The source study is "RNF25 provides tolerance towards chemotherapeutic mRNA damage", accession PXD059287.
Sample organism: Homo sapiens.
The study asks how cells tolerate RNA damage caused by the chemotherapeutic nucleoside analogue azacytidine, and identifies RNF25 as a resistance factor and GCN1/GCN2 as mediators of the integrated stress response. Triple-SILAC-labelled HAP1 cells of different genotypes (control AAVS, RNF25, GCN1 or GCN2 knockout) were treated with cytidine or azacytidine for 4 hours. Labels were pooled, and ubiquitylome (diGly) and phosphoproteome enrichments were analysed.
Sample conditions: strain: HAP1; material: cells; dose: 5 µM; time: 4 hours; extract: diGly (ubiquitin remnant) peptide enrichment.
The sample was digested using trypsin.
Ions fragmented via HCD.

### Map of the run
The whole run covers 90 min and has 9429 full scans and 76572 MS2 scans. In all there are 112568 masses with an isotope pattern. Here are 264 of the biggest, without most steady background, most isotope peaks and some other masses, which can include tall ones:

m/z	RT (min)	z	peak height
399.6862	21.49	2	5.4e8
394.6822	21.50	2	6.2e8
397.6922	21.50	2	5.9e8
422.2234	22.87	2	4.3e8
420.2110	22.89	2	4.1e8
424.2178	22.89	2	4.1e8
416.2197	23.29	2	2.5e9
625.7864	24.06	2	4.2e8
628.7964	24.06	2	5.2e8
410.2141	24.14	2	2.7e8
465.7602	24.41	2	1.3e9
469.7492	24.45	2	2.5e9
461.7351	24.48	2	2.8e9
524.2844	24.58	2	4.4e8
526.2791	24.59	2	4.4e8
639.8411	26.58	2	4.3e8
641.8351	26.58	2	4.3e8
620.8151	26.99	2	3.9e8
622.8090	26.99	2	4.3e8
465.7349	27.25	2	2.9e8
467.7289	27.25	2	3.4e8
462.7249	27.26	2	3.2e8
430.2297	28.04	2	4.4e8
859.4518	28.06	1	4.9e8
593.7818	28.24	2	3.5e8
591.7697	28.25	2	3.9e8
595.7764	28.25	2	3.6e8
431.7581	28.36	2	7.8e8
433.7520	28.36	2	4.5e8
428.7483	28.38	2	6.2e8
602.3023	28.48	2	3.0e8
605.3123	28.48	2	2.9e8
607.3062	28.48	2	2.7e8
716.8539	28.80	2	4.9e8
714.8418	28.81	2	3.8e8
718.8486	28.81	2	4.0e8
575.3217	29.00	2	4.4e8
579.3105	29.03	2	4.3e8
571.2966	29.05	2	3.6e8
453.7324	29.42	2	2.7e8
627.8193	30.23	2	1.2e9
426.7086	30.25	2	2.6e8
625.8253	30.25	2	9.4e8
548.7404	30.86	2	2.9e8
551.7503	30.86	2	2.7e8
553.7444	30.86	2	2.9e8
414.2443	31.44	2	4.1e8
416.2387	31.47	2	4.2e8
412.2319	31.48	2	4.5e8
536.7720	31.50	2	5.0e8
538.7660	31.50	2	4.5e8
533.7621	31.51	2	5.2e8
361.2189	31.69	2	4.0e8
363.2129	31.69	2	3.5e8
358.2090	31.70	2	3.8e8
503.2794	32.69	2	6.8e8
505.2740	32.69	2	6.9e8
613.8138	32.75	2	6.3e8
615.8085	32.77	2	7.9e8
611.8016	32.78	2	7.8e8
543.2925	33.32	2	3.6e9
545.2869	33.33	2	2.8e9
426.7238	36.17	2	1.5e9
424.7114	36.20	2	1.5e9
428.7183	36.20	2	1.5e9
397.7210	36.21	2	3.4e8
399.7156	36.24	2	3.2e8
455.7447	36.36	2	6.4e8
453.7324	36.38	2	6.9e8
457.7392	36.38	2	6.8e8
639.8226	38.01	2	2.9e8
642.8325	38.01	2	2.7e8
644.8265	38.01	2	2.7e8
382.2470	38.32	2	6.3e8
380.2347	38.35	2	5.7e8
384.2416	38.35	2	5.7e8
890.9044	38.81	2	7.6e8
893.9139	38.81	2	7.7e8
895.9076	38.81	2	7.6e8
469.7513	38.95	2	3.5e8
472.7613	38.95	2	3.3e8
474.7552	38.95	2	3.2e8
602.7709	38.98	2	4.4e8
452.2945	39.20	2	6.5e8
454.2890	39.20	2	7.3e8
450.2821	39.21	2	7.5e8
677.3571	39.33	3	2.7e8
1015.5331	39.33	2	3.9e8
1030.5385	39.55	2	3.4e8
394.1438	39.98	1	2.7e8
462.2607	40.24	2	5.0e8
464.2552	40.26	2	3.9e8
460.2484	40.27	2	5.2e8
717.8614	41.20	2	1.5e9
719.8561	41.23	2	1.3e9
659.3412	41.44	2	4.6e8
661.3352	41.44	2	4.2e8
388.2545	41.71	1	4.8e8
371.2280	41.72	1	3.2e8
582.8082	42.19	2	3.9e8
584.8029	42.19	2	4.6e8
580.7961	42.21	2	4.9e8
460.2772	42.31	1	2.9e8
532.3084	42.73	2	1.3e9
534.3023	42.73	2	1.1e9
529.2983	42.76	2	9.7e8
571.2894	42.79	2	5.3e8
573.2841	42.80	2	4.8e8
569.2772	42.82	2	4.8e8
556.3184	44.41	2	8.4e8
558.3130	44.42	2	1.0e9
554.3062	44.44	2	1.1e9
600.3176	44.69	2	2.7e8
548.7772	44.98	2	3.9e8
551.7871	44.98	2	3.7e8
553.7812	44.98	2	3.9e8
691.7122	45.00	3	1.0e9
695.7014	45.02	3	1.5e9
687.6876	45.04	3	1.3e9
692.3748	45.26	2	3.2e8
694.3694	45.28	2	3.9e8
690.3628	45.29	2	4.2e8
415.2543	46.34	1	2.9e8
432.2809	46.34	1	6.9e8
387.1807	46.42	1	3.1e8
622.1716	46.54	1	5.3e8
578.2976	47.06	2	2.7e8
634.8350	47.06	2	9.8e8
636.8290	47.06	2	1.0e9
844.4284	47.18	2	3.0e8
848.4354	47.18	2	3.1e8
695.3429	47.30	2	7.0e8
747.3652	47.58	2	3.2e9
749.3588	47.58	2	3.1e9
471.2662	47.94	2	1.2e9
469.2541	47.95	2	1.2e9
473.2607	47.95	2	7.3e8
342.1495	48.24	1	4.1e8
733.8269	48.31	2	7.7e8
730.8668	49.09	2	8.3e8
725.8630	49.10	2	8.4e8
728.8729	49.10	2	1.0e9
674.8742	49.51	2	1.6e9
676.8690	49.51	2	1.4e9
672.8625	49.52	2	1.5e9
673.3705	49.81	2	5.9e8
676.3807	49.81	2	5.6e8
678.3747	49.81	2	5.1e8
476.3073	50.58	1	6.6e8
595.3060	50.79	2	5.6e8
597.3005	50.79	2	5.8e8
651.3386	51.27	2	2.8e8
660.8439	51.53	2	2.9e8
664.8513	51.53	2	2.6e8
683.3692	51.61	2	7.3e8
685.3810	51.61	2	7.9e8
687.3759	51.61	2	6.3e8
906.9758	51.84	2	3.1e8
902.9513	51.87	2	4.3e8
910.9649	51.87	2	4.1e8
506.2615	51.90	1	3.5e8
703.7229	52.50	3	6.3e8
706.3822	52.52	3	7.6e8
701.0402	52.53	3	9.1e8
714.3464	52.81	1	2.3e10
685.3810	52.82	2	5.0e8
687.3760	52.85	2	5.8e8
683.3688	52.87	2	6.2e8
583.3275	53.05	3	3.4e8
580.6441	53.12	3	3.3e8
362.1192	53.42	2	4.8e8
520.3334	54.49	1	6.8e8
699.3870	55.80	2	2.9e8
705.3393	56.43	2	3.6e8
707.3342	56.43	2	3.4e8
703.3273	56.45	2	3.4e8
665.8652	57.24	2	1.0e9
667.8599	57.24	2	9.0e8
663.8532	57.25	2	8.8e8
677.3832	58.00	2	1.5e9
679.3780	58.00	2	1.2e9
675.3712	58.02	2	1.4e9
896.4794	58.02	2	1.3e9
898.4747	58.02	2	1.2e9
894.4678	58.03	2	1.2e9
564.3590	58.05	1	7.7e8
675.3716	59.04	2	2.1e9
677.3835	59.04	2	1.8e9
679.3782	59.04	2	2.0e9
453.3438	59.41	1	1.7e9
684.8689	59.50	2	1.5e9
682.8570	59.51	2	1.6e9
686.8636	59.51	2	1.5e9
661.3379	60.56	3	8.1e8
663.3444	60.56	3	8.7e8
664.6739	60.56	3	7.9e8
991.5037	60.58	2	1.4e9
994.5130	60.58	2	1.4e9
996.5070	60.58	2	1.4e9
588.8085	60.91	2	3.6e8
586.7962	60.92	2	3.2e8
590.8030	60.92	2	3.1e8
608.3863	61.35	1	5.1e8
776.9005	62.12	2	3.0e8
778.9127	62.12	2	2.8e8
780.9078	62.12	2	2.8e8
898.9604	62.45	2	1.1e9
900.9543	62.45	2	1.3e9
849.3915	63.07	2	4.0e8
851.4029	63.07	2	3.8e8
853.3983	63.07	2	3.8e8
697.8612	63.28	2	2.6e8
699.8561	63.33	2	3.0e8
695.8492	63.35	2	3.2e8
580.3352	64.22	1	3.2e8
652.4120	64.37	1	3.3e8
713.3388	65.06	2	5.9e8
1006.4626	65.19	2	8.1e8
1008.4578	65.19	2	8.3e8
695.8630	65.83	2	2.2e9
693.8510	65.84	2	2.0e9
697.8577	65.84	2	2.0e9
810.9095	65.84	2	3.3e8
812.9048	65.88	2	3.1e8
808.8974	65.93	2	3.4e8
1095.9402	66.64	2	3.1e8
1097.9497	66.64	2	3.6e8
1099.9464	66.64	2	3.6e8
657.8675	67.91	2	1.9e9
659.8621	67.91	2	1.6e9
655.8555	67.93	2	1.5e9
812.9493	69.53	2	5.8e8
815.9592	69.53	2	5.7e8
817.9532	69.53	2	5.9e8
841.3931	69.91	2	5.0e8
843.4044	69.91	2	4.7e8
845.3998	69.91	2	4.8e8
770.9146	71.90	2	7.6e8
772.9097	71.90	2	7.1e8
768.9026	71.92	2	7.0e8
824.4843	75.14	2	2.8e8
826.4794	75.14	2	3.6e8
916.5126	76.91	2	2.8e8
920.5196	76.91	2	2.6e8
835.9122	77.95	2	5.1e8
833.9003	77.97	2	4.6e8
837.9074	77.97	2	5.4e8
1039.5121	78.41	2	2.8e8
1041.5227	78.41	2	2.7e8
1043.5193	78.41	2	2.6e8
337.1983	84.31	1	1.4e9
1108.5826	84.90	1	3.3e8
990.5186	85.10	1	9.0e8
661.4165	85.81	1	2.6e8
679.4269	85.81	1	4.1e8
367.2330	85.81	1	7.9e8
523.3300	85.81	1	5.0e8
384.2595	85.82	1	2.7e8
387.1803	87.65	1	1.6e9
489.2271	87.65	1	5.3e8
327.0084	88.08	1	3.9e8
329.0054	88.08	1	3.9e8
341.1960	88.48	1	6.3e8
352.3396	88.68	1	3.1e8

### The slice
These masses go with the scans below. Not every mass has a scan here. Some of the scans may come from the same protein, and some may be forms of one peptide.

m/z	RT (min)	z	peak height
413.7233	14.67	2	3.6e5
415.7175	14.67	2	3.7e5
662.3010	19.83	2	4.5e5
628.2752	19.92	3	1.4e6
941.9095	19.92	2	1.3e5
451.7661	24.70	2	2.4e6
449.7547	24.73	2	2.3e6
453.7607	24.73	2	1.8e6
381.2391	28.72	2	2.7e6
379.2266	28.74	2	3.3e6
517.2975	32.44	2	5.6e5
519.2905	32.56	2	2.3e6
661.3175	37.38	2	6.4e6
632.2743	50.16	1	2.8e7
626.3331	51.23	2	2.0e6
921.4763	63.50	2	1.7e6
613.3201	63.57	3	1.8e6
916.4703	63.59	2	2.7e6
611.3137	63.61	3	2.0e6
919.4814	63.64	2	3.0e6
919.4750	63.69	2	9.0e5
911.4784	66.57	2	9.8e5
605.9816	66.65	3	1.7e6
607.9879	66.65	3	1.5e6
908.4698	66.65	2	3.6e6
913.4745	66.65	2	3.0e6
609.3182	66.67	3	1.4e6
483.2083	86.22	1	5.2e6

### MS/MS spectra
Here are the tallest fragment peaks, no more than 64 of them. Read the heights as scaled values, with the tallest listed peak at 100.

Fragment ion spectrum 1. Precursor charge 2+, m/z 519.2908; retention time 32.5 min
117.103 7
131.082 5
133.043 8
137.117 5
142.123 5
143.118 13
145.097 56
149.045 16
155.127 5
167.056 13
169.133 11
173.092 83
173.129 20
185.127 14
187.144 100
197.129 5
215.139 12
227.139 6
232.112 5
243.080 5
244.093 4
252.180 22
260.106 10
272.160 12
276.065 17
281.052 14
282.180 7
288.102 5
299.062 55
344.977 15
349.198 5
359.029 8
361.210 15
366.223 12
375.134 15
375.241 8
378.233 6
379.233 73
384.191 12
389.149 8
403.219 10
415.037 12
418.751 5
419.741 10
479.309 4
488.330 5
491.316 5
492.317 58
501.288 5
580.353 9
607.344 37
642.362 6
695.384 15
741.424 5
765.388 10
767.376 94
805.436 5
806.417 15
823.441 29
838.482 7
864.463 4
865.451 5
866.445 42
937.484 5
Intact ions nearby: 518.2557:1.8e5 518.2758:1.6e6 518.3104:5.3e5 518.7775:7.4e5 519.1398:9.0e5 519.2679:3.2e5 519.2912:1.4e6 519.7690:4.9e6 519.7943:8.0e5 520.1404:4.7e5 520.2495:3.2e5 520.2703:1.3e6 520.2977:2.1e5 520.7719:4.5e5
Rank 1: TIQDTLNPK(+8.01) (prob. 0.99)
Protein: Intersectin-2 (ITSN2, Q9NZM3) (or a close relative)
Matched peaks: [(137.12, "y1-H2O"), (155.13, "y1"), (187.14, "a2"), (197.13, "b2-H2O"), (215.14, "b2"), (252.18, "y2"), (349.20, "y3-NH3"), (366.22, "y3"), (403.22, "y7-H2O 2+"), (479.31, "y4"), (580.35, "y5"), (695.38, "y6"), (805.44, "y7-H2O"), (806.42, "y7-NH3"), (823.44, "y7"), (865.45, "b8-H2O")]

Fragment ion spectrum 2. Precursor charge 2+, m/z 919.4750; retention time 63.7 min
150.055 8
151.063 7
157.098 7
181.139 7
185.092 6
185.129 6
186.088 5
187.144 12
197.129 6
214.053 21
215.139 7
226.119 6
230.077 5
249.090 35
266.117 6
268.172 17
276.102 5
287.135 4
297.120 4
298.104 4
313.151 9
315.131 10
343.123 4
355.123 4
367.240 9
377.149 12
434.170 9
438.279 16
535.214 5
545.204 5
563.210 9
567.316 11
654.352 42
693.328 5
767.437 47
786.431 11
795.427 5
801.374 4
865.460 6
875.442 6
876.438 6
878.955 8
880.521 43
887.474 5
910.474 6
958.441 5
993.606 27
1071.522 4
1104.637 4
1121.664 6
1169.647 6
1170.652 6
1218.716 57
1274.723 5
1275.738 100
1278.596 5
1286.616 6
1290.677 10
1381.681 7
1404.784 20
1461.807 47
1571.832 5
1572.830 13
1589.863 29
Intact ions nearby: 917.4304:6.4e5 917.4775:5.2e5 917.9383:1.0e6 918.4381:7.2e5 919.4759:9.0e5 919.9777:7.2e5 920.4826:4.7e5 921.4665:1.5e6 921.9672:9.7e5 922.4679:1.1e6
Rank 1: TM(+15.99)QGEGPQLLLSEAVSR(+6.02) (prob. 0.99)
Protein: Large proline-rich protein BAG6 (BAG6, P46379)
Matched peaks: [(181.14, "y1"), (185.09, "b2-CH4SO"), (186.09, "internal-QG"), (226.12, "internal-PQ"), (249.09, "b2"), (268.17, "y2"), (276.10, "internal-M(+15.99)Q"), (297.12, "internal-QGE-H2O"), (313.15, "b3-CH4SO"), (315.13, "internal-QGE"), (367.24, "y3"), (377.15, "b3"), (434.17, "b4"), (438.28, "y4"), (545.20, "b5-H2O"), (563.21, "b5"), (567.32, "y5"), (654.35, "y6"), (767.44, "y7"), (786.43, "y15-H2O 2+"), (795.43, "y15 2+"), (880.52, "y8"), (887.47, "precursor-CH4SO 2+"), (910.47, "precursor-H2O 2+"), (958.44, "b9"), (993.61, "y9"), (1071.52, "b10"), (1104.64, "y10-NH3"), (1121.66, "y10"), (1218.72, "y11"), (1275.74, "y12"), (1404.78, "y13"), (1461.81, "y14"), (1572.83, "y15-NH3"), (1589.86, "y15")]

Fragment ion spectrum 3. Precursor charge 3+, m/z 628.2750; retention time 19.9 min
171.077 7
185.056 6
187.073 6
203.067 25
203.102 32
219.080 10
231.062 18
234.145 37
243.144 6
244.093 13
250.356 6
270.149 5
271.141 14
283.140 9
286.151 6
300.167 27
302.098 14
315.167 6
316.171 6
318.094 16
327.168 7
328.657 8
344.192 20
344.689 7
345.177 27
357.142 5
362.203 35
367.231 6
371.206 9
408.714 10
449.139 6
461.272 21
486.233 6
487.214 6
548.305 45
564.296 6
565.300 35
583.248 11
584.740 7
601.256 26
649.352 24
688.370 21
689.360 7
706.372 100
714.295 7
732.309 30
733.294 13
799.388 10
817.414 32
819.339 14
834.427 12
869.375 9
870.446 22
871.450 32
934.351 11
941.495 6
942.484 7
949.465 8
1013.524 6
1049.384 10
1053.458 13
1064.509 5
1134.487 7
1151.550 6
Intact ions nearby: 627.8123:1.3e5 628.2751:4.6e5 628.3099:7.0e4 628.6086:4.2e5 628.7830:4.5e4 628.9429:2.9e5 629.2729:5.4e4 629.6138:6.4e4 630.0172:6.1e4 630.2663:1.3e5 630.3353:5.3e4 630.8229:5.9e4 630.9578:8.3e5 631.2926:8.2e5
Rank 1: GK(+114.04)ADDMSDDQGTSVQSK (prob. 0.99)
Protein: Chromatin assembly factor 1 subunit A (CHAF1A, Q13111)
Matched peaks: [(185.06, "internal-SD-H2O"), (187.07, "internal-AD"), (203.07, "internal-SD"), (219.08, "internal-MS"), (231.06, "internal-DD"), (234.15, "y2"), (244.09, "internal-DQ"), (283.14, "b2-NH3"), (300.17, "b2"), (302.10, "internal-ADD"), (315.17, "internal-SVQ"), (316.17, "y6-H2O 2+"), (318.09, "internal-SDD"), (344.19, "y3-H2O"), (344.69, "y7-H2O 2+"), (345.18, "y3-NH3"), (362.20, "y3"), (371.21, "b3"), (408.71, "y8-H2O 2+"), (461.27, "y4"), (486.23, "b4"), (548.31, "y5"), (583.25, "b5-H2O"), (601.26, "b5"), (649.35, "y6"), (688.37, "y7-H2O"), (689.36, "y7-NH3"), (706.37, "y7"), (714.30, "b6-H2O"), (732.31, "b6"), (817.41, "y8-NH3"), (819.34, "b7"), (834.43, "y8"), (934.35, "b8"), (949.47, "y9"), (1049.38, "b9"), (1134.49, "y11-NH3")]

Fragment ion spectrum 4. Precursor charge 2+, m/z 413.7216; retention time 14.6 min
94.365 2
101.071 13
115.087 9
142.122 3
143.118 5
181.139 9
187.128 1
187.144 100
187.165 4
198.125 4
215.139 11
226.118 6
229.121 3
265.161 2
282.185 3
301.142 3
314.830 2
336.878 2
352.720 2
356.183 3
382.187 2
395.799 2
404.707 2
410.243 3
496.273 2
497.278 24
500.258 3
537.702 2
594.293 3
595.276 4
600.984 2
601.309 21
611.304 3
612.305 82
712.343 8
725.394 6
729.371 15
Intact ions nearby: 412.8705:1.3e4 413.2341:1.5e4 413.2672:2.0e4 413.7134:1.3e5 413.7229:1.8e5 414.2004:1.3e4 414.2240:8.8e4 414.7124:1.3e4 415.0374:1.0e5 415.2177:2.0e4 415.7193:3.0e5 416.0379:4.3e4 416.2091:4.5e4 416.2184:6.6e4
Rank 1: TLDSQTR(+6.02) (prob. 0.99)
Protein: Large proline-rich protein BAG6 (BAG6, P46379)
Matched peaks: [(101.07, "Q immonium"), (181.14, "y1"), (187.14, "a2"), (215.14, "b2"), (265.16, "y2-NH3"), (282.19, "y2"), (410.24, "y3"), (497.28, "y4"), (594.29, "y5-H2O"), (595.28, "y5-NH3"), (612.31, "y5"), (725.39, "y6")]

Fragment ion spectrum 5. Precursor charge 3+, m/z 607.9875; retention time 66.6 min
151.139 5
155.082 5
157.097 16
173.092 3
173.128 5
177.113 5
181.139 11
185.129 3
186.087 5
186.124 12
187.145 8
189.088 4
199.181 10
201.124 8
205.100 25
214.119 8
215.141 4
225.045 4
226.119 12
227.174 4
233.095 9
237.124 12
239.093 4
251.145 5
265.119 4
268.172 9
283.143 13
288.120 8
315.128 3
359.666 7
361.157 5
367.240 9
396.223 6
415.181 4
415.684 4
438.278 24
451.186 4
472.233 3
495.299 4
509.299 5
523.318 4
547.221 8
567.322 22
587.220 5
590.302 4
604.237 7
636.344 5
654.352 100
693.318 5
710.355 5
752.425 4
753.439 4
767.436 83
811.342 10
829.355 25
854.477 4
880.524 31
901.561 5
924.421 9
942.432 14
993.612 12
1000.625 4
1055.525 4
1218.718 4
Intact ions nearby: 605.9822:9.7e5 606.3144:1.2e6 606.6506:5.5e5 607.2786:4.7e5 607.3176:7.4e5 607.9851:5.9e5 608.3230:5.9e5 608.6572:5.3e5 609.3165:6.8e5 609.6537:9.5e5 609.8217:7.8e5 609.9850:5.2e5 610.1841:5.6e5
Compared with scan 2, the neutral mass is about 15.99 Da lighter. The peaks in common include scan 2's y3, y4, y5, y6, y7, y8, y9 and y11. Shifted by that mass: scan 2's b2 to 233.10, b3 to 361.16, b5 to 547.22, b9 to 942.43, b10 to 1055.53.
Rank 1: TMQGEGPQLLLSEAVSR(+6.02) (prob. 0.99)
Protein: Large proline-rich protein BAG6 (BAG6, P46379)
Matched peaks: [(155.08, "internal-GP"), (173.13, "internal-LS-CO"), (181.14, "y1"), (186.09, "internal-QG"), (199.18, "internal-LL-CO"), (201.12, "internal-LS"), (205.10, "a2"), (226.12, "internal-PQ"), (227.17, "internal-LL"), (233.10, "b2"), (251.15, "y2-NH3"), (268.17, "y2"), (283.14, "internal-GPQ"), (288.12, "internal-SEA"), (315.13, "internal-QGE"), (361.16, "b3"), (367.24, "y3"), (396.22, "internal-GPQL"), (438.28, "y4"), (547.22, "b5"), (567.32, "y5"), (587.22, "b6-NH3"), (604.24, "b6"), (636.34, "y6-H2O"), (654.35, "y6"), (767.44, "y7"), (811.34, "b8-H2O"), (829.36, "b8"), (880.52, "y8"), (924.42, "b9-H2O"), (942.43, "b9"), (993.61, "y9"), (1055.53, "b10"), (1218.72, "y11")]

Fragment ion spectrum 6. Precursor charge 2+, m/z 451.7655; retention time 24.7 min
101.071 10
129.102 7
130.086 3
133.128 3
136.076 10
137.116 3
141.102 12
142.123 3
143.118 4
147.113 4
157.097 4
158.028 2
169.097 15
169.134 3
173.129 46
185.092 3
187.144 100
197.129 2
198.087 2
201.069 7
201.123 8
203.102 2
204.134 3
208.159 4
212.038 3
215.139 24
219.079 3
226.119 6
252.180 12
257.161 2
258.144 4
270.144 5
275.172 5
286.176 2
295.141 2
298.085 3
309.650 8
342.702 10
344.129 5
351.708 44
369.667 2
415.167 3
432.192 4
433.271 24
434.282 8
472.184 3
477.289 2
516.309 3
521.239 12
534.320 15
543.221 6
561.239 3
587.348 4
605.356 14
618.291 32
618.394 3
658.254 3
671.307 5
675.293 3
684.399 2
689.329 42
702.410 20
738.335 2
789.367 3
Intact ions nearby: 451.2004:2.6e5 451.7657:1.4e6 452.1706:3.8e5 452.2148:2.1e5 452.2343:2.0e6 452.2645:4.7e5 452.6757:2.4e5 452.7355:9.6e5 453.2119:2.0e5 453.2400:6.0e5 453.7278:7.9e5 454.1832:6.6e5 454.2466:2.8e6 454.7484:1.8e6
Rank 1: SLPATPQGK(+4.03) (prob. 0.99)
Protein: Chromatin assembly factor 1 subunit A (CHAF1A, Q13111)
Matched peaks: [(101.07, "Q immonium"), (133.13, "y1-H2O"), (173.13, "a2"), (201.12, "b2"), (208.16, "y2"), (270.14, "internal-PAT"), (342.70, "y7-H2O 2+"), (351.71, "y7 2+"), (433.27, "y4"), (516.31, "y5-H2O"), (534.32, "y5"), (587.35, "y6-H2O"), (605.36, "y6"), (684.40, "y7-H2O"), (702.41, "y7")]

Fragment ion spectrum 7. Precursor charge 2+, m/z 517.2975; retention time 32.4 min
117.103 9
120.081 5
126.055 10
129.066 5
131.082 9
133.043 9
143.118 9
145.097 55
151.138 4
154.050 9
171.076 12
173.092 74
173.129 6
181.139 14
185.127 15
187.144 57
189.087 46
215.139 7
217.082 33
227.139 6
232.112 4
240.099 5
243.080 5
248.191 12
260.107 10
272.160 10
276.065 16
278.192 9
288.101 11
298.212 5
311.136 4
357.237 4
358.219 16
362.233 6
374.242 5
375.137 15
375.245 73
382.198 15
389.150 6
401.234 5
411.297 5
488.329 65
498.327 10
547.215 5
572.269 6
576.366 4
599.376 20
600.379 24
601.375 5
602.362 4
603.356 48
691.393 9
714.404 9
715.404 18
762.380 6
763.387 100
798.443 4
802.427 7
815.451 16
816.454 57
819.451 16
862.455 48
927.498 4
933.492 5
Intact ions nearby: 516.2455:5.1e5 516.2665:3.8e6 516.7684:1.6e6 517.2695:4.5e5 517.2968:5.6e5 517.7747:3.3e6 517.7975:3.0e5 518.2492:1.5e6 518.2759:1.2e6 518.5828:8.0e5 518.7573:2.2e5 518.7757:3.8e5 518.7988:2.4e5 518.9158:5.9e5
Compared with scan 1, this peptide measures about 3.99 Da lighter. The peaks in common include scan 1's b2. Shifted by that mass: that scan's y1 to 151.14, y2 to 248.19, y3 to 362.23, y5 to 576.37, y6 to 691.39.
Rank 1: TIQDTLNPK(+4.03) (prob. 0.75)
Protein: Intersectin-2 (ITSN2, Q9NZM3) (or a close relative), if the peptide is right
Matched peaks: [(151.14, "y1"), (187.14, "a2"), (215.14, "b2"), (248.19, "y2"), (362.23, "y3"), (576.37, "y5"), (691.39, "y6"), (802.43, "y7-NH3"), (819.45, "y7")]

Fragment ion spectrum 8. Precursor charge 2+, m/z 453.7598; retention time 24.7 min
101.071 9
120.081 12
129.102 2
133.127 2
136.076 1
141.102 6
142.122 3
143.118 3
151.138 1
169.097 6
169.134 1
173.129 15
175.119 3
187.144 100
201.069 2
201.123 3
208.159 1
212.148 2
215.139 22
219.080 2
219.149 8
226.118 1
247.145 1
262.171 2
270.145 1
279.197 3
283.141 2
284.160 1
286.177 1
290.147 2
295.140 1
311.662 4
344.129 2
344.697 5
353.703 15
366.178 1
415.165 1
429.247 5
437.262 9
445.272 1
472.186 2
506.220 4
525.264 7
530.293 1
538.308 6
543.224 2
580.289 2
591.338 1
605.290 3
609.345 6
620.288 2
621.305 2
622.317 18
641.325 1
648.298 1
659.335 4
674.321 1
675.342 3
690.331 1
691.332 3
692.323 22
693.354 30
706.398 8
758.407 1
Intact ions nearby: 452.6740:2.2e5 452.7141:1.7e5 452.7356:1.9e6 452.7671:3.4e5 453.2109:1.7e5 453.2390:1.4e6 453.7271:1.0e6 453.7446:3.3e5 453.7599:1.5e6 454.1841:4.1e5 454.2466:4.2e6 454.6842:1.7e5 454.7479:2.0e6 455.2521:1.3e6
Compared with scan 6, the neutral mass is about 3.99 Da heavier. The peaks in common include that scan's b2. Moved by the same mass: that scan's y2 to 212.15, y4 to 437.26, y5 to 538.31, y6 to 609.35, y7 to 706.40.
Rank 1: SLPATPQGK(+8.01) (prob. 0.99)
Protein: Chromatin assembly factor 1 subunit A (CHAF1A, Q13111)
Matched peaks: [(101.07, "Q immonium"), (173.13, "a2"), (201.12, "b2"), (212.15, "y2"), (344.70, "y7-H2O 2+"), (353.70, "y7 2+"), (437.26, "y4"), (538.31, "y5"), (591.34, "y6-H2O"), (609.35, "y6"), (706.40, "y7")]

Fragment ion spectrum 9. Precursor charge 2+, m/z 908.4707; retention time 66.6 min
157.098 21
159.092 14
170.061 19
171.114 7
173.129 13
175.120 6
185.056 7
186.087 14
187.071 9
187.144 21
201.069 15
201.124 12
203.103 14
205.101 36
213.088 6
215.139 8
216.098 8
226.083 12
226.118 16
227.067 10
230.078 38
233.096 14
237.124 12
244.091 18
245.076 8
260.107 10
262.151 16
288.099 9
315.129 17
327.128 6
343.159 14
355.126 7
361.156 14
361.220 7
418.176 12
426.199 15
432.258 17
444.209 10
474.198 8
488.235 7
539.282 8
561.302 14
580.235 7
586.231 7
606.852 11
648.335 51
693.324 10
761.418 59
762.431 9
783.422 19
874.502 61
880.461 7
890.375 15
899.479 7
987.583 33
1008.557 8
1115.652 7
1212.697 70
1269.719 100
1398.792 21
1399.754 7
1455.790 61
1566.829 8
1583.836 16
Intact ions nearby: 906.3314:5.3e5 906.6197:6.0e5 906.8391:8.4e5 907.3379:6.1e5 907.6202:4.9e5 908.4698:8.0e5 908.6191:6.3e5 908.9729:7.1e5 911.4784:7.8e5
Relative to scan 5, this peptide measures about 6.01 Da lighter. Recurring here: scan 5's b2 and b3. Moved by the same mass: that scan's y1 to 175.12, y2 to 262.15, y3 to 361.22, y4 to 432.26, y5 to 561.30.
Rank 1: TMQGEGPQLLLSEAVSR (prob. 0.99)
Protein: Large proline-rich protein BAG6 (BAG6, P46379)
Matched peaks: [(171.11, "internal-AV"), (173.13, "internal-LS-CO"), (175.12, "y1"), (186.09, "internal-QG"), (187.07, "internal-GE"), (201.12, "internal-LS"), (205.10, "a2"), (226.08, "internal-GEG-H2O"), (226.12, "internal-PQ"), (233.10, "b2"), (244.09, "internal-GEG"), (260.11, "internal-MQ"), (262.15, "y2"), (315.13, "internal-QGE"), (361.16, "b3"), (361.22, "y3"), (418.18, "b4"), (432.26, "y4"), (561.30, "y5"), (586.23, "b6-H2O"), (606.85, "y11 2+"), (648.34, "y6"), (761.42, "y7"), (783.42, "y15-H2O 2+"), (874.50, "y8"), (987.58, "y9"), (1115.65, "y10"), (1212.70, "y11"), (1269.72, "y12"), (1455.79, "y14"), (1566.83, "y15-NH3"), (1583.84, "y15")]

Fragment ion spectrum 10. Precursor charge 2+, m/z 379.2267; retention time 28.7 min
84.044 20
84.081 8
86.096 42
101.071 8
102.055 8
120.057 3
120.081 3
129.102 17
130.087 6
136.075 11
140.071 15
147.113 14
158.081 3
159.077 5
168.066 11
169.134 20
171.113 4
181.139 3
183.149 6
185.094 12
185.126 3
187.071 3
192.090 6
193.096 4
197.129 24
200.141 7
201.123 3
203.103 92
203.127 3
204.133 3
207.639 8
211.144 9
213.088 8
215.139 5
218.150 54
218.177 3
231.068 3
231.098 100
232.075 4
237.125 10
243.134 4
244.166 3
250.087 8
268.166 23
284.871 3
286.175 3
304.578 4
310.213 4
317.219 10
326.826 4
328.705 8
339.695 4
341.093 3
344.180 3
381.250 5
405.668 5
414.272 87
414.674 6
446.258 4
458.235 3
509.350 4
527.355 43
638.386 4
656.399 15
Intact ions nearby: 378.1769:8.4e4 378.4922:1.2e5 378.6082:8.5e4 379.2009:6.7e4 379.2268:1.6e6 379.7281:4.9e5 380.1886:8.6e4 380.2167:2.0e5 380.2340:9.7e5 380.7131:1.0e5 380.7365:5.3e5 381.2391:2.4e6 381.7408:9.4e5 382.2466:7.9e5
Rank 1: TEIPVAK (prob. 0.99)
Protein: Intersectin-2 (ITSN2, Q9NZM3)
Matched peaks: [(84.04, "E-H2O immonium"), (84.08, "K-NH3 immonium"), (86.10, "L/I immonium"), (102.06, "E immonium"), (129.10, "y1-H2O"), (130.09, "y1-NH3"), (147.11, "y1"), (169.13, "internal-PV-CO"), (171.11, "internal-VA"), (183.15, "internal-IP-CO"), (197.13, "internal-PV"), (200.14, "y2-H2O"), (201.12, "y2-NH3"), (203.10, "a2"), (207.64, "y4 2+"), (211.14, "internal-IP"), (213.09, "b2-H2O"), (215.14, "internal-EI-CO"), (218.15, "y2"), (231.10, "b2"), (243.13, "internal-EI"), (268.17, "internal-PVA"), (310.21, "internal-IPV"), (317.22, "y3"), (328.71, "y6 2+"), (344.18, "b3"), (381.25, "internal-IPVA"), (414.27, "y4"), (527.36, "y5"), (638.39, "y6-H2O"), (656.40, "y6")]

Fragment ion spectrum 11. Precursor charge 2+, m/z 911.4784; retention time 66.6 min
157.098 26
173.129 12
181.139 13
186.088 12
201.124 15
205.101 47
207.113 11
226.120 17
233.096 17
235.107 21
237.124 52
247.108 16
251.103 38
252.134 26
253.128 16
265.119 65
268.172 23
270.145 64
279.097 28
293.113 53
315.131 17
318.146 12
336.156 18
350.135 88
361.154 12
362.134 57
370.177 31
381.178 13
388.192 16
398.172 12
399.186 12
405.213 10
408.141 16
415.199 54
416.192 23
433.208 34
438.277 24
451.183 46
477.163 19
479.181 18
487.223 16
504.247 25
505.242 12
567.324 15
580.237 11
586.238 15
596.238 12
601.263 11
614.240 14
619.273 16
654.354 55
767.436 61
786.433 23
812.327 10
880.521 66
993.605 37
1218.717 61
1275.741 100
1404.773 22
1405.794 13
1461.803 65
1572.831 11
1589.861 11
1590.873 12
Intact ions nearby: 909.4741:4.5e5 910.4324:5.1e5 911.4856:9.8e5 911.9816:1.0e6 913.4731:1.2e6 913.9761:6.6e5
The same neutral mass as scan 5, at another charge and at about the same time. Recurring here: scan 5's y2, y4, y5, y6, y7, y8, y9 and y11.
Rank 1: TMQGEGPQLLLSEAVSR(+6.02) (prob. 0.99)
Protein: Large proline-rich protein BAG6 (BAG6, P46379)
Matched peaks: [(181.14, "y1"), (205.10, "a2"), (233.10, "b2"), (268.17, "y2"), (315.13, "internal-QGE"), (361.15, "b3"), (438.28, "y4"), (567.32, "y5"), (654.35, "y6"), (767.44, "y7"), (786.43, "y15-H2O 2+"), (812.33, "b8-NH3"), (880.52, "y8"), (993.61, "y9"), (1218.72, "y11"), (1275.74, "y12"), (1404.77, "y13"), (1461.80, "y14"), (1572.83, "y15-NH3"), (1589.86, "y15"), (1590.87, "y15 isotope")]

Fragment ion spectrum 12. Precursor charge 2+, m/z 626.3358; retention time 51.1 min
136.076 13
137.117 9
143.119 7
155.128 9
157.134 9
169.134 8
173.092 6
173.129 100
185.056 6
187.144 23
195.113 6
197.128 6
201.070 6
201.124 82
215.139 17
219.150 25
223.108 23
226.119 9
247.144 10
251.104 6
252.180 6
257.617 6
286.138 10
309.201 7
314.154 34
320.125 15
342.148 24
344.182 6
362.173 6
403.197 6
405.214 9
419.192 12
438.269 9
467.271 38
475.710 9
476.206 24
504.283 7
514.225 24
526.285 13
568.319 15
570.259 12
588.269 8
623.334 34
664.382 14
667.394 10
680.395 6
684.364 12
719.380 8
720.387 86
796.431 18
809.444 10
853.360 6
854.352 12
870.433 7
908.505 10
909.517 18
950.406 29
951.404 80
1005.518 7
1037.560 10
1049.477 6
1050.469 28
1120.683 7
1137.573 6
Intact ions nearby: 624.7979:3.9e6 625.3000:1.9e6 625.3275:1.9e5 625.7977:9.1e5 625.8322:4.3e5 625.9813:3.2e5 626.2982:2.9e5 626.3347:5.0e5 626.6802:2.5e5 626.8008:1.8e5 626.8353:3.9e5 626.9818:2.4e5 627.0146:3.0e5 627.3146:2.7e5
Rank 1: VFDGIPPPYDK(+4.03) (prob. 0.99)
Protein: Large ribosomal subunit protein uL13 (RPL13A, P40429) (or a close relative)
Matched peaks: [(136.08, "Y immonium"), (219.15, "a2"), (247.14, "b2"), (362.17, "b3"), (419.19, "b4"), (526.29, "y4"), (623.33, "y5"), (720.39, "y6"), (1005.52, "y9")]

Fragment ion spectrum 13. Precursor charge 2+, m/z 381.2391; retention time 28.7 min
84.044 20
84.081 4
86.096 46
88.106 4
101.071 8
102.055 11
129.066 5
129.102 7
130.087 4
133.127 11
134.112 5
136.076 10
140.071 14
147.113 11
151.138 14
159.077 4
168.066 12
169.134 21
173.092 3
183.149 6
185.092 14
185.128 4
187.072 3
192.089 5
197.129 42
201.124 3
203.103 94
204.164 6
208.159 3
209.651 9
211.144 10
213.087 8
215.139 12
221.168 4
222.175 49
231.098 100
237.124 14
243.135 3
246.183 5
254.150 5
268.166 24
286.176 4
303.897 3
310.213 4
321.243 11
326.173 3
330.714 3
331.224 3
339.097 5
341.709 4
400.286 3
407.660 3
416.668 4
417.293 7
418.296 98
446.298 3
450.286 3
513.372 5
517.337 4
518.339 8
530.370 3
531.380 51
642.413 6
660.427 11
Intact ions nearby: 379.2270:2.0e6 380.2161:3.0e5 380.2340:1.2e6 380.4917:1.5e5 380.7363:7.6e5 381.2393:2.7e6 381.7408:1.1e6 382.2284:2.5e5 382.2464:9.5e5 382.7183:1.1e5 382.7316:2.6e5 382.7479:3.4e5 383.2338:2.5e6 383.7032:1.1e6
Against scan 10, this peptide measures about 4.02 Da heavier. Recurring here: scan 10's b2. Shifted by that mass, divided by the ion's charge: that scan's y1 to 151.14, y2 to 222.18, y3 to 321.24, y4 to 418.30, y4 2+ to 209.65.
Rank 1: TEIPVAK(+4.03) (prob. 0.99)
Protein: Intersectin-2 (ITSN2, Q9NZM3)
Matched peaks: [(84.04, "E-H2O immonium"), (86.10, "L/I immonium"), (102.06, "E immonium"), (133.13, "y1-H2O"), (134.11, "y1-NH3"), (151.14, "y1"), (169.13, "internal-PV-CO"), (183.15, "internal-IP-CO"), (197.13, "internal-PV"), (203.10, "a2"), (204.16, "y2-H2O"), (209.65, "y4 2+"), (211.14, "internal-IP"), (213.09, "b2-H2O"), (215.14, "internal-EI-CO"), (222.18, "y2"), (231.10, "b2"), (243.14, "internal-EI"), (268.17, "internal-PVA"), (310.21, "internal-IPV"), (321.24, "y3"), (326.17, "b3-H2O"), (330.71, "y6 2+"), (400.29, "y4-H2O"), (418.30, "y4"), (531.38, "y5"), (642.41, "y6-H2O"), (660.43, "y6")]

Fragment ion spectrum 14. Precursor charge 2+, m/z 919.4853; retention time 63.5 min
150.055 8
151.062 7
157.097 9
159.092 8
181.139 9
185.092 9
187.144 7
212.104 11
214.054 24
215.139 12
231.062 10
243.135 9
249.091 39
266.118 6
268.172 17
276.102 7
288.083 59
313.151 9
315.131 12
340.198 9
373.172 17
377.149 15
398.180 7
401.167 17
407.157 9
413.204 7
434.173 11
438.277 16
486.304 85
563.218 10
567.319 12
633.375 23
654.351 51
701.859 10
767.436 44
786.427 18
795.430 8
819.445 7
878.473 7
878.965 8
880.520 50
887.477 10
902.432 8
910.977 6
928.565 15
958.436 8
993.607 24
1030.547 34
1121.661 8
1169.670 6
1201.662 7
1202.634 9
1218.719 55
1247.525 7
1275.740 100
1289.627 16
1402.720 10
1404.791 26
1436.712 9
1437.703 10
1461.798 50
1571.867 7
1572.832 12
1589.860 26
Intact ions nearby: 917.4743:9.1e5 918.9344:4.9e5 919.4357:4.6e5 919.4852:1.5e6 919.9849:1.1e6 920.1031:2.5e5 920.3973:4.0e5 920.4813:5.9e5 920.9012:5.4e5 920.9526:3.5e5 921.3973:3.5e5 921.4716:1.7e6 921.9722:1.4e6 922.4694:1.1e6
Same precursor as scan 2 and at about the same time. Recurring here: scan 2's y9, y10, y11, y12, y13, y14, y15 and y15 2+.
Rank 1: TM(+15.99)QGEGPQLLLSEAVSR(+6.02) (prob. 0.90)
Protein: Large proline-rich protein BAG6 (BAG6, P46379)
Matched peaks: [(181.14, "y1"), (185.09, "b2-CH4SO"), (249.09, "b2"), (268.17, "y2"), (276.10, "internal-M(+15.99)Q"), (313.15, "b3-CH4SO"), (315.13, "internal-QGE"), (377.15, "b3"), (434.17, "b4"), (438.28, "y4"), (563.22, "b5"), (567.32, "y5"), (654.35, "y6"), (767.44, "y7"), (786.43, "y15-H2O 2+"), (795.43, "y15 2+"), (880.52, "y8"), (887.48, "precursor-CH4SO 2+"), (958.44, "b9"), (993.61, "y9"), (1121.66, "y10"), (1218.72, "y11"), (1275.74, "y12"), (1404.79, "y13"), (1461.80, "y14"), (1571.87, "y15-H2O"), (1572.83, "y15-NH3"), (1589.86, "y15")]

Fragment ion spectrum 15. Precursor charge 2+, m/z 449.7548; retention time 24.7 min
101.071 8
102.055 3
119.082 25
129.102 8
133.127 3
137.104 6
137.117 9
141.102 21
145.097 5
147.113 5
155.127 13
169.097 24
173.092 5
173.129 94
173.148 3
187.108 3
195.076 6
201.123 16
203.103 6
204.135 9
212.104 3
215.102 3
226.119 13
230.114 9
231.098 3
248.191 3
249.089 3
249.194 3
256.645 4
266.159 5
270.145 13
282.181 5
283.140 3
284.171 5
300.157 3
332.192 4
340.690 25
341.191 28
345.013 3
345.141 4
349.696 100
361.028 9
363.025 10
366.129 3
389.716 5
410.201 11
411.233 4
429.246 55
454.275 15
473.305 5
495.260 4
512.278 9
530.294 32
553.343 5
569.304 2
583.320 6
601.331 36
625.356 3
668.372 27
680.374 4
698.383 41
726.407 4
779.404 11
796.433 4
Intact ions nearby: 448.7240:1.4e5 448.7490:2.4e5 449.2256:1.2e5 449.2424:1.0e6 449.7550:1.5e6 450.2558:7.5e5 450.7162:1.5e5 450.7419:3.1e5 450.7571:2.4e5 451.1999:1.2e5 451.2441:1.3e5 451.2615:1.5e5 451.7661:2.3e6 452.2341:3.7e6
Against scan 6, the neutral mass is about 4.02 Da lighter. Shared peaks include that scan's b2. Moved by the same mass: that scan's y2 to 204.14, y4 to 429.25, y5 to 530.29, y6 to 601.33, y7 to 698.38.
Rank 1: SLPATPQGK (prob. 0.99)
Protein: Chromatin assembly factor 1 subunit A (CHAF1A, Q13111)
Matched peaks: [(101.07, "Q immonium"), (129.10, "y1-H2O"), (141.10, "internal-PA-CO"), (145.10, "internal-AT-CO"), (147.11, "y1"), (169.10, "internal-PA"), (173.09, "internal-AT"), (173.13, "a2"), (187.11, "y2-NH3"), (201.12, "b2"), (204.14, "y2"), (226.12, "internal-PQ"), (256.65, "y5-H2O 2+"), (270.15, "internal-PAT"), (282.18, "internal-LPA"), (283.14, "internal-PQG"), (332.19, "y3"), (340.69, "y7-H2O 2+"), (349.70, "y7 2+"), (411.23, "y4-H2O"), (429.25, "y4"), (495.26, "internal-PATPQ"), (512.28, "y5-H2O"), (530.29, "y5"), (583.32, "y6-H2O"), (601.33, "y6"), (680.37, "y7-H2O"), (698.38, "y7")]

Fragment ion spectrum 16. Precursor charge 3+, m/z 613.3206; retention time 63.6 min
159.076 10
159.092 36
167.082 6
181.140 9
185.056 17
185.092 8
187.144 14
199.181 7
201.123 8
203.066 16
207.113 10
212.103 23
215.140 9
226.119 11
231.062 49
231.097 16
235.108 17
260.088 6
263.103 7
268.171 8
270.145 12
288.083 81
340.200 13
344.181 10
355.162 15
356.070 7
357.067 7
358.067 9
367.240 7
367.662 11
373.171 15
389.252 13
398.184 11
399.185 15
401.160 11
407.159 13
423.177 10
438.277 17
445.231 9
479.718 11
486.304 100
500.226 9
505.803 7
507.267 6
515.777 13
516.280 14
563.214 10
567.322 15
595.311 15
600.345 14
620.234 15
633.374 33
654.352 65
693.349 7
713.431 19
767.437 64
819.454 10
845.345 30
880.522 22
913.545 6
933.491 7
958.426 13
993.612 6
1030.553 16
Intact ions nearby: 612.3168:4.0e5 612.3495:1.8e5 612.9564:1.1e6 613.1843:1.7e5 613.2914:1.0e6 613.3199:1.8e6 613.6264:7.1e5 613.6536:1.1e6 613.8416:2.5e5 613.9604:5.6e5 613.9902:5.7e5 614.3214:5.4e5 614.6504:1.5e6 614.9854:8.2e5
The same neutral mass as scan 2, at another charge and at about the same time. Shared peaks include that scan's y2, y3, y4, y5, y6, y7, y8 and y9.
Rank 1: TM(+15.99)QGEGPQLLLSEAVSR(+6.02) (prob. 0.99)
Protein: Large proline-rich protein BAG6 (BAG6, P46379)
Matched peaks: [(181.14, "y1"), (185.09, "b2-CH4SO"), (268.17, "y2"), (367.24, "y3"), (438.28, "y4"), (563.21, "b5"), (567.32, "y5"), (620.23, "b6"), (654.35, "y6"), (767.44, "y7"), (845.35, "b8"), (880.52, "y8"), (958.43, "b9"), (993.61, "y9")]

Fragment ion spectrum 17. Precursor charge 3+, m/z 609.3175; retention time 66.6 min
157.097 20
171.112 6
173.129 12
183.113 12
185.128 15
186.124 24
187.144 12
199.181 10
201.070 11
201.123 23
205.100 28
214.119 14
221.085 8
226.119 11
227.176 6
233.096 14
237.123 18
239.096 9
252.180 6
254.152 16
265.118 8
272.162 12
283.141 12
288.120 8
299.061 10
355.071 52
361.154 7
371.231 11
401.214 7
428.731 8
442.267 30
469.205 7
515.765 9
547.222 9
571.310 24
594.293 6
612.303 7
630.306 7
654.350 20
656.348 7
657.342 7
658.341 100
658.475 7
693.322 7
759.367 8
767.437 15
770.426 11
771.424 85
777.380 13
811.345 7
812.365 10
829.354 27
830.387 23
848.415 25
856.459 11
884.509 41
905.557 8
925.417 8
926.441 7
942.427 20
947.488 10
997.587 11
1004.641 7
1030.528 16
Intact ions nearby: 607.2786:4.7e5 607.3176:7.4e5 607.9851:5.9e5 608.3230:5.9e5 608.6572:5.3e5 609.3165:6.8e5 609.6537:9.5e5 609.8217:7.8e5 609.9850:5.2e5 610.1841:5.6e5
Relative to scan 9, this peptide measures about 10.00 Da heavier. Recurring here: scan 9's b2 and b3. Moved by the same mass: that scan's y1 to 185.13, y2 to 272.16, y3 to 371.23, y4 to 442.27, y5 to 571.31.
Rank 1: TMQGEGPQLLLSEAVSR(+10.01) (prob. 0.99)
Protein: Large proline-rich protein BAG6 (BAG6, P46379)
Matched peaks: [(171.11, "internal-AV"), (173.13, "internal-LS-CO"), (183.11, "internal-LS-H2O"), (185.13, "y1"), (199.18, "internal-LL-CO"), (201.12, "internal-LS"), (205.10, "a2"), (226.12, "internal-PQ"), (227.18, "internal-LL"), (233.10, "b2"), (254.15, "y2-H2O"), (272.16, "y2"), (283.14, "internal-GPQ"), (288.12, "internal-SEA"), (361.15, "b3"), (371.23, "y3"), (442.27, "y4"), (547.22, "b5"), (571.31, "y5"), (658.34, "y6"), (771.42, "y7"), (811.35, "b8-H2O"), (829.35, "b8"), (884.51, "y8"), (925.42, "b9-NH3"), (942.43, "b9"), (997.59, "y9")]

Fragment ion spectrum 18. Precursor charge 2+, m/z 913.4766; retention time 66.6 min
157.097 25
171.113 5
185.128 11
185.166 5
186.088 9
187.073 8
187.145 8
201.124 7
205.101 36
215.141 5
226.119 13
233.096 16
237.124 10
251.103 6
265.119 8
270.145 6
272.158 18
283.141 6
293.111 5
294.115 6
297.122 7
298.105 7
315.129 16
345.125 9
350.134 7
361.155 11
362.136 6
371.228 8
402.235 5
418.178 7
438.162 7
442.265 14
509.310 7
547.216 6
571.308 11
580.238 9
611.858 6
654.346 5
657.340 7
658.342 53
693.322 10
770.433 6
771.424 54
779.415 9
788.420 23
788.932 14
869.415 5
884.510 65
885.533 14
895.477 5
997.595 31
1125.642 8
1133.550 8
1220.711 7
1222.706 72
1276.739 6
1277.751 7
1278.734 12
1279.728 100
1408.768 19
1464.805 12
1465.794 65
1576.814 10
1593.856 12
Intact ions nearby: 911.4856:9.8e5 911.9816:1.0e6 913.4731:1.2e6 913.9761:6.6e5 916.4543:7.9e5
The same neutral mass as scan 17, at another charge and at about the same time. The peaks in common include scan 17's y2, y3, y4, y5, y6, y7, y8 and y9.
Rank 1: TMQGEGPQLLLSEAVSR(+10.01) (prob. 0.99)
Protein: Large proline-rich protein BAG6 (BAG6, P46379)
Matched peaks: [(171.11, "internal-AV"), (185.13, "y1"), (186.09, "internal-QG"), (187.07, "internal-GE"), (201.12, "internal-LS"), (205.10, "a2"), (226.12, "internal-PQ"), (233.10, "b2"), (272.16, "y2"), (283.14, "internal-GPQ"), (297.12, "internal-QGE-H2O"), (315.13, "internal-QGE"), (361.16, "b3"), (371.23, "y3"), (418.18, "b4"), (442.27, "y4"), (547.22, "b5"), (571.31, "y5"), (611.86, "y11 2+"), (658.34, "y6"), (771.42, "y7"), (788.42, "y15-H2O 2+"), (884.51, "y8"), (997.60, "y9"), (1125.64, "y10"), (1222.71, "y11"), (1279.73, "y12"), (1408.77, "y13"), (1465.79, "y14"), (1576.81, "y15-NH3"), (1593.86, "y15")]

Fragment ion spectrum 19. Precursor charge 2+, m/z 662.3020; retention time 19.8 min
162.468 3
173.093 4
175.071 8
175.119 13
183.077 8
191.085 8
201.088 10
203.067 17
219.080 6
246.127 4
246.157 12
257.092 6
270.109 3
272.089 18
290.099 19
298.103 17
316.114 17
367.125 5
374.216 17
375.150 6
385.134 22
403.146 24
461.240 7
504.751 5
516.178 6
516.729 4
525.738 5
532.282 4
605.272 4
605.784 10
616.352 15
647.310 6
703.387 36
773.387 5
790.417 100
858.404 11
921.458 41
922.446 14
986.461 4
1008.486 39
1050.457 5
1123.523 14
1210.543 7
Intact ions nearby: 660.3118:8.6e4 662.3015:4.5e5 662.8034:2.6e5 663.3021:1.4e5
Rank 1: (+42.01)-ASDSMSSK(+114.04)QAR (prob. 0.99)
Protein: Kelch-like protein 8 (KLHL8, Q9P2G9)
Matched peaks: [(173.09, "a2"), (175.07, "internal-SS"), (175.12, "y1"), (183.08, "b2-H2O"), (191.09, "internal-SM-CO"), (201.09, "b2"), (203.07, "internal-SD"), (219.08, "internal-SM"), (246.16, "y2"), (272.09, "internal-SDS-H2O"), (290.10, "internal-SDS"), (298.10, "b3-H2O"), (316.11, "b3"), (374.22, "y3"), (375.15, "a4"), (385.13, "b4-H2O"), (403.15, "b4"), (461.24, "y7 2+"), (504.75, "y8 2+"), (516.18, "b5-H2O"), (605.78, "y10 2+"), (616.35, "y4"), (703.39, "y5"), (773.39, "y6-NH3"), (790.42, "y6"), (921.46, "y7"), (1008.49, "y8"), (1123.52, "y9"), (1210.54, "y10")]

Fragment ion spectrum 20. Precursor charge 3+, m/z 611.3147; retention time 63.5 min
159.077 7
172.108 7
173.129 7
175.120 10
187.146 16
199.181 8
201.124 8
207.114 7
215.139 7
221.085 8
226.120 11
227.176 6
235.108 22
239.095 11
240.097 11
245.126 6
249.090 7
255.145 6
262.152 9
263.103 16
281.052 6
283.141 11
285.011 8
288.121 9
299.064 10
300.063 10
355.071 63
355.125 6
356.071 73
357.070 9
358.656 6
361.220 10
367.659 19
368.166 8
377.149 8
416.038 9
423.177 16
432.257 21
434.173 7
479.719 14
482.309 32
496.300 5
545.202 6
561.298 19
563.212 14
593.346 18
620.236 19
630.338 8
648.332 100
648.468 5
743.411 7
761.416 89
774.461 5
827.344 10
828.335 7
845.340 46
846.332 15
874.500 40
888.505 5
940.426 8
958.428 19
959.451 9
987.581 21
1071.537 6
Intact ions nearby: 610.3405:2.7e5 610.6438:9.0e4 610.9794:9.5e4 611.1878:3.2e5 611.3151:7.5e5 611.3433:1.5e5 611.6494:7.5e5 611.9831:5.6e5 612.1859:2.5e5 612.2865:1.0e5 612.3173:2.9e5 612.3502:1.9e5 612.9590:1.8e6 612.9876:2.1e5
Relative to scan 2, this peptide measures about 6.01 Da lighter. Shared peaks include scan 2's b2, b3, b4, b5 and b9. Moved by the same mass: scan 2's y1 to 175.12, y2 to 262.15, y3 to 361.22, y4 to 432.26, y5 to 561.30.
Rank 1: TM(+15.99)QGEGPQLLLSEAVSR (prob. 0.99)
Protein: Large proline-rich protein BAG6 (BAG6, P46379)
Matched peaks: [(172.11, "y3-H2O 2+"), (173.13, "internal-LS-CO"), (175.12, "y1"), (199.18, "internal-LL-CO"), (201.12, "internal-LS"), (226.12, "internal-PQ"), (227.18, "internal-LL"), (245.13, "y2-NH3"), (249.09, "b2"), (262.15, "y2"), (283.14, "internal-GPQ"), (288.12, "internal-SEA"), (361.22, "y3"), (377.15, "b3"), (432.26, "y4"), (434.17, "b4"), (545.20, "b5-H2O"), (561.30, "y5"), (563.21, "b5"), (620.24, "b6"), (648.33, "y6"), (743.41, "y7-H2O"), (761.42, "y7"), (827.34, "b8-H2O"), (845.34, "b8"), (874.50, "y8"), (940.43, "b9-H2O"), (958.43, "b9"), (987.58, "y9")]

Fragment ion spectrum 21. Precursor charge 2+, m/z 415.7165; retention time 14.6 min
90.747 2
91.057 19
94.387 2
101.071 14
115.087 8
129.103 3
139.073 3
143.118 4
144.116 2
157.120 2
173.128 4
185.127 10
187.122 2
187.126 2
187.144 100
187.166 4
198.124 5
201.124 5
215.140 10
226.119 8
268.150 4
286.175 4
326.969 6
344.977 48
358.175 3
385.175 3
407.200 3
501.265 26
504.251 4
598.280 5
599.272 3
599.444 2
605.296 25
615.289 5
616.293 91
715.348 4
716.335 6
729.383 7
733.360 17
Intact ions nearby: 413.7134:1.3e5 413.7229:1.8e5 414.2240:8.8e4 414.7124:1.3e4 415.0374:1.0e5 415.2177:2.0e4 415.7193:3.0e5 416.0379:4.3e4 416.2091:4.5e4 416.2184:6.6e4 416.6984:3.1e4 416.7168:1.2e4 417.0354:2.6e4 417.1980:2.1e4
Relative to scan 4, the neutral mass is about 3.99 Da heavier. Recurring here: that scan's b2. Moved by the same mass: that scan's y1 to 185.13, y2 to 286.18, y4 to 501.27, y5 to 616.29, y6 to 729.38.
Rank 1: TLDSQTR(+10.01) (prob. 0.99)
Protein: Large proline-rich protein BAG6 (BAG6, P46379)
Matched peaks: [(101.07, "Q immonium"), (185.13, "y1"), (187.14, "a2"), (215.14, "b2"), (286.18, "y2"), (407.20, "precursor-NH3 2+"), (501.27, "y4"), (598.28, "y5-H2O"), (599.27, "y5-NH3"), (616.29, "y5"), (729.38, "y6")]

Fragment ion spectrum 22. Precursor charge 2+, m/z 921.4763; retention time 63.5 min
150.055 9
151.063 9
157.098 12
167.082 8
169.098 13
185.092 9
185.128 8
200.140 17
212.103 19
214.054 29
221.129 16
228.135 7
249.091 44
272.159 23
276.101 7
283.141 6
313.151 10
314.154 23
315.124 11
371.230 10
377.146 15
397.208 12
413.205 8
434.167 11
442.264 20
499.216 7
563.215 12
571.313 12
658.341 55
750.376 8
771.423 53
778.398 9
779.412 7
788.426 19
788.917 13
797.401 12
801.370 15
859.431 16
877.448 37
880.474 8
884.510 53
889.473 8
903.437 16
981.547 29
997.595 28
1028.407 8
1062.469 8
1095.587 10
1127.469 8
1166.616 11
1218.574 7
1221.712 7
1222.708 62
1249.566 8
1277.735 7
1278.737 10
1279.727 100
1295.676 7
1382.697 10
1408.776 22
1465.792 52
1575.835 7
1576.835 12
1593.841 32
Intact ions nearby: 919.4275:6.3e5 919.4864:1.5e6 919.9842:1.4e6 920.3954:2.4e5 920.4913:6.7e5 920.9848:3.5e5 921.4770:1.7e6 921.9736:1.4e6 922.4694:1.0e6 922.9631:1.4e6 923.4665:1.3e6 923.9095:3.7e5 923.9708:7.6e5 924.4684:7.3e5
Compared with scan 20, the neutral mass is about 10.02 Da heavier. The peaks in common include that scan's b2, b3, b4 and b5. Moved by the same mass: that scan's y3 to 371.23, y4 to 442.26, y5 to 571.31, y6 to 658.34, y7 to 771.42.
Rank 1: TM(+15.99)QGEGPQLLLSEAVSR(+10.01) (prob. 0.90)
Protein: Large proline-rich protein BAG6 (BAG6, P46379)
Matched peaks: [(185.09, "b2-CH4SO"), (185.13, "y1"), (249.09, "b2"), (272.16, "y2"), (276.10, "internal-M(+15.99)Q"), (283.14, "internal-GPQ"), (313.15, "b3-CH4SO"), (371.23, "y3"), (377.15, "b3"), (434.17, "b4"), (442.26, "y4"), (499.22, "b5-CH4SO"), (563.22, "b5"), (571.31, "y5"), (658.34, "y6"), (771.42, "y7"), (788.43, "y15-H2O 2+"), (788.92, "y15-NH3 2+"), (884.51, "y8"), (889.47, "precursor-CH4SO 2+"), (997.60, "y9"), (1222.71, "y11"), (1279.73, "y12"), (1408.78, "y13"), (1465.79, "y14"), (1575.84, "y15-H2O"), (1576.84, "y15-NH3"), (1593.84, "y15")]

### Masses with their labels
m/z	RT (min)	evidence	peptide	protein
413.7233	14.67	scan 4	TLDSQTR(+6.02)	BAG6
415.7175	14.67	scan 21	TLDSQTR(+10.01)	BAG6
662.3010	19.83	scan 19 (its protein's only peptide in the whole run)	(+42.01)-ASDSMSSK(+114.04)QAR	KLHL8 (rests on one peptide)
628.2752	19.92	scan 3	GK(+114.04)ADDMSDDQGTSVQSK	CHAF1A
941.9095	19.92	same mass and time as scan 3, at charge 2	GK(+114.04)ADDMSDDQGTSVQSK	CHAF1A
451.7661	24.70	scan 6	SLPATPQGK(+4.03)	CHAF1A
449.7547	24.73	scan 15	SLPATPQGK	CHAF1A
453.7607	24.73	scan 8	SLPATPQGK(+8.01)	CHAF1A
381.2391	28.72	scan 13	TEIPVAK(+4.03)	ITSN2
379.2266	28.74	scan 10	TEIPVAK	ITSN2
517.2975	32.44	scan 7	TIQDTLNPK(+4.03) (uncertain)	ITSN2 (or a close relative), if the peptide is right
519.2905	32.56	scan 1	TIQDTLNPK(+8.01)	ITSN2 (or a close relative)
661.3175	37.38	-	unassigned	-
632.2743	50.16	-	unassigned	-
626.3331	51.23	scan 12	VFDGIPPPYDK(+4.03)	RPL13A (or a close relative)
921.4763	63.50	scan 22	TM(+15.99)QGEGPQLLLSEAVSR(+10.01)	BAG6
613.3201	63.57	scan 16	TM(+15.99)QGEGPQLLLSEAVSR(+6.02)	BAG6
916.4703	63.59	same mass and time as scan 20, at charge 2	TM(+15.99)QGEGPQLLLSEAVSR	BAG6
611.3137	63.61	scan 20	TM(+15.99)QGEGPQLLLSEAVSR	BAG6
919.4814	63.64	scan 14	TM(+15.99)QGEGPQLLLSEAVSR(+6.02)	BAG6
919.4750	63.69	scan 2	TM(+15.99)QGEGPQLLLSEAVSR(+6.02)	BAG6
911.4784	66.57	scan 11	TMQGEGPQLLLSEAVSR(+6.02)	BAG6
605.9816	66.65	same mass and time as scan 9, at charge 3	TMQGEGPQLLLSEAVSR	BAG6
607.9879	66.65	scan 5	TMQGEGPQLLLSEAVSR(+6.02)	BAG6
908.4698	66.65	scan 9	TMQGEGPQLLLSEAVSR	BAG6
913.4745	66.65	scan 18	TMQGEGPQLLLSEAVSR(+10.01)	BAG6
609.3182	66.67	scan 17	TMQGEGPQLLLSEAVSR(+10.01)	BAG6
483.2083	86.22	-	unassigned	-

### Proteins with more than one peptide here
- Scans 1, 10 and 13: 2 peptides of Intersectin-2 (ITSN2, Q9NZM3). These scans cover residues 1607-1615 and 1651-1657 of its 1697 residues. 1 of the peptides could also come from a close relative. Scan 7 may belong here too.
- Scans 2, 4, 5, 9, 11, 14, 16, 17, 18, 20, 21 and 22: 2 peptides of Large proline-rich protein BAG6 (BAG6, P46379). These scans cover residues 23-29 and 1053-1069 of its 1132 residues.
- Scans 3, 6, 8 and 15: 2 peptides of Chromatin assembly factor 1 subunit A (CHAF1A, Q13111). These scans cover residues 48-64 and 255-263 of its 956 residues.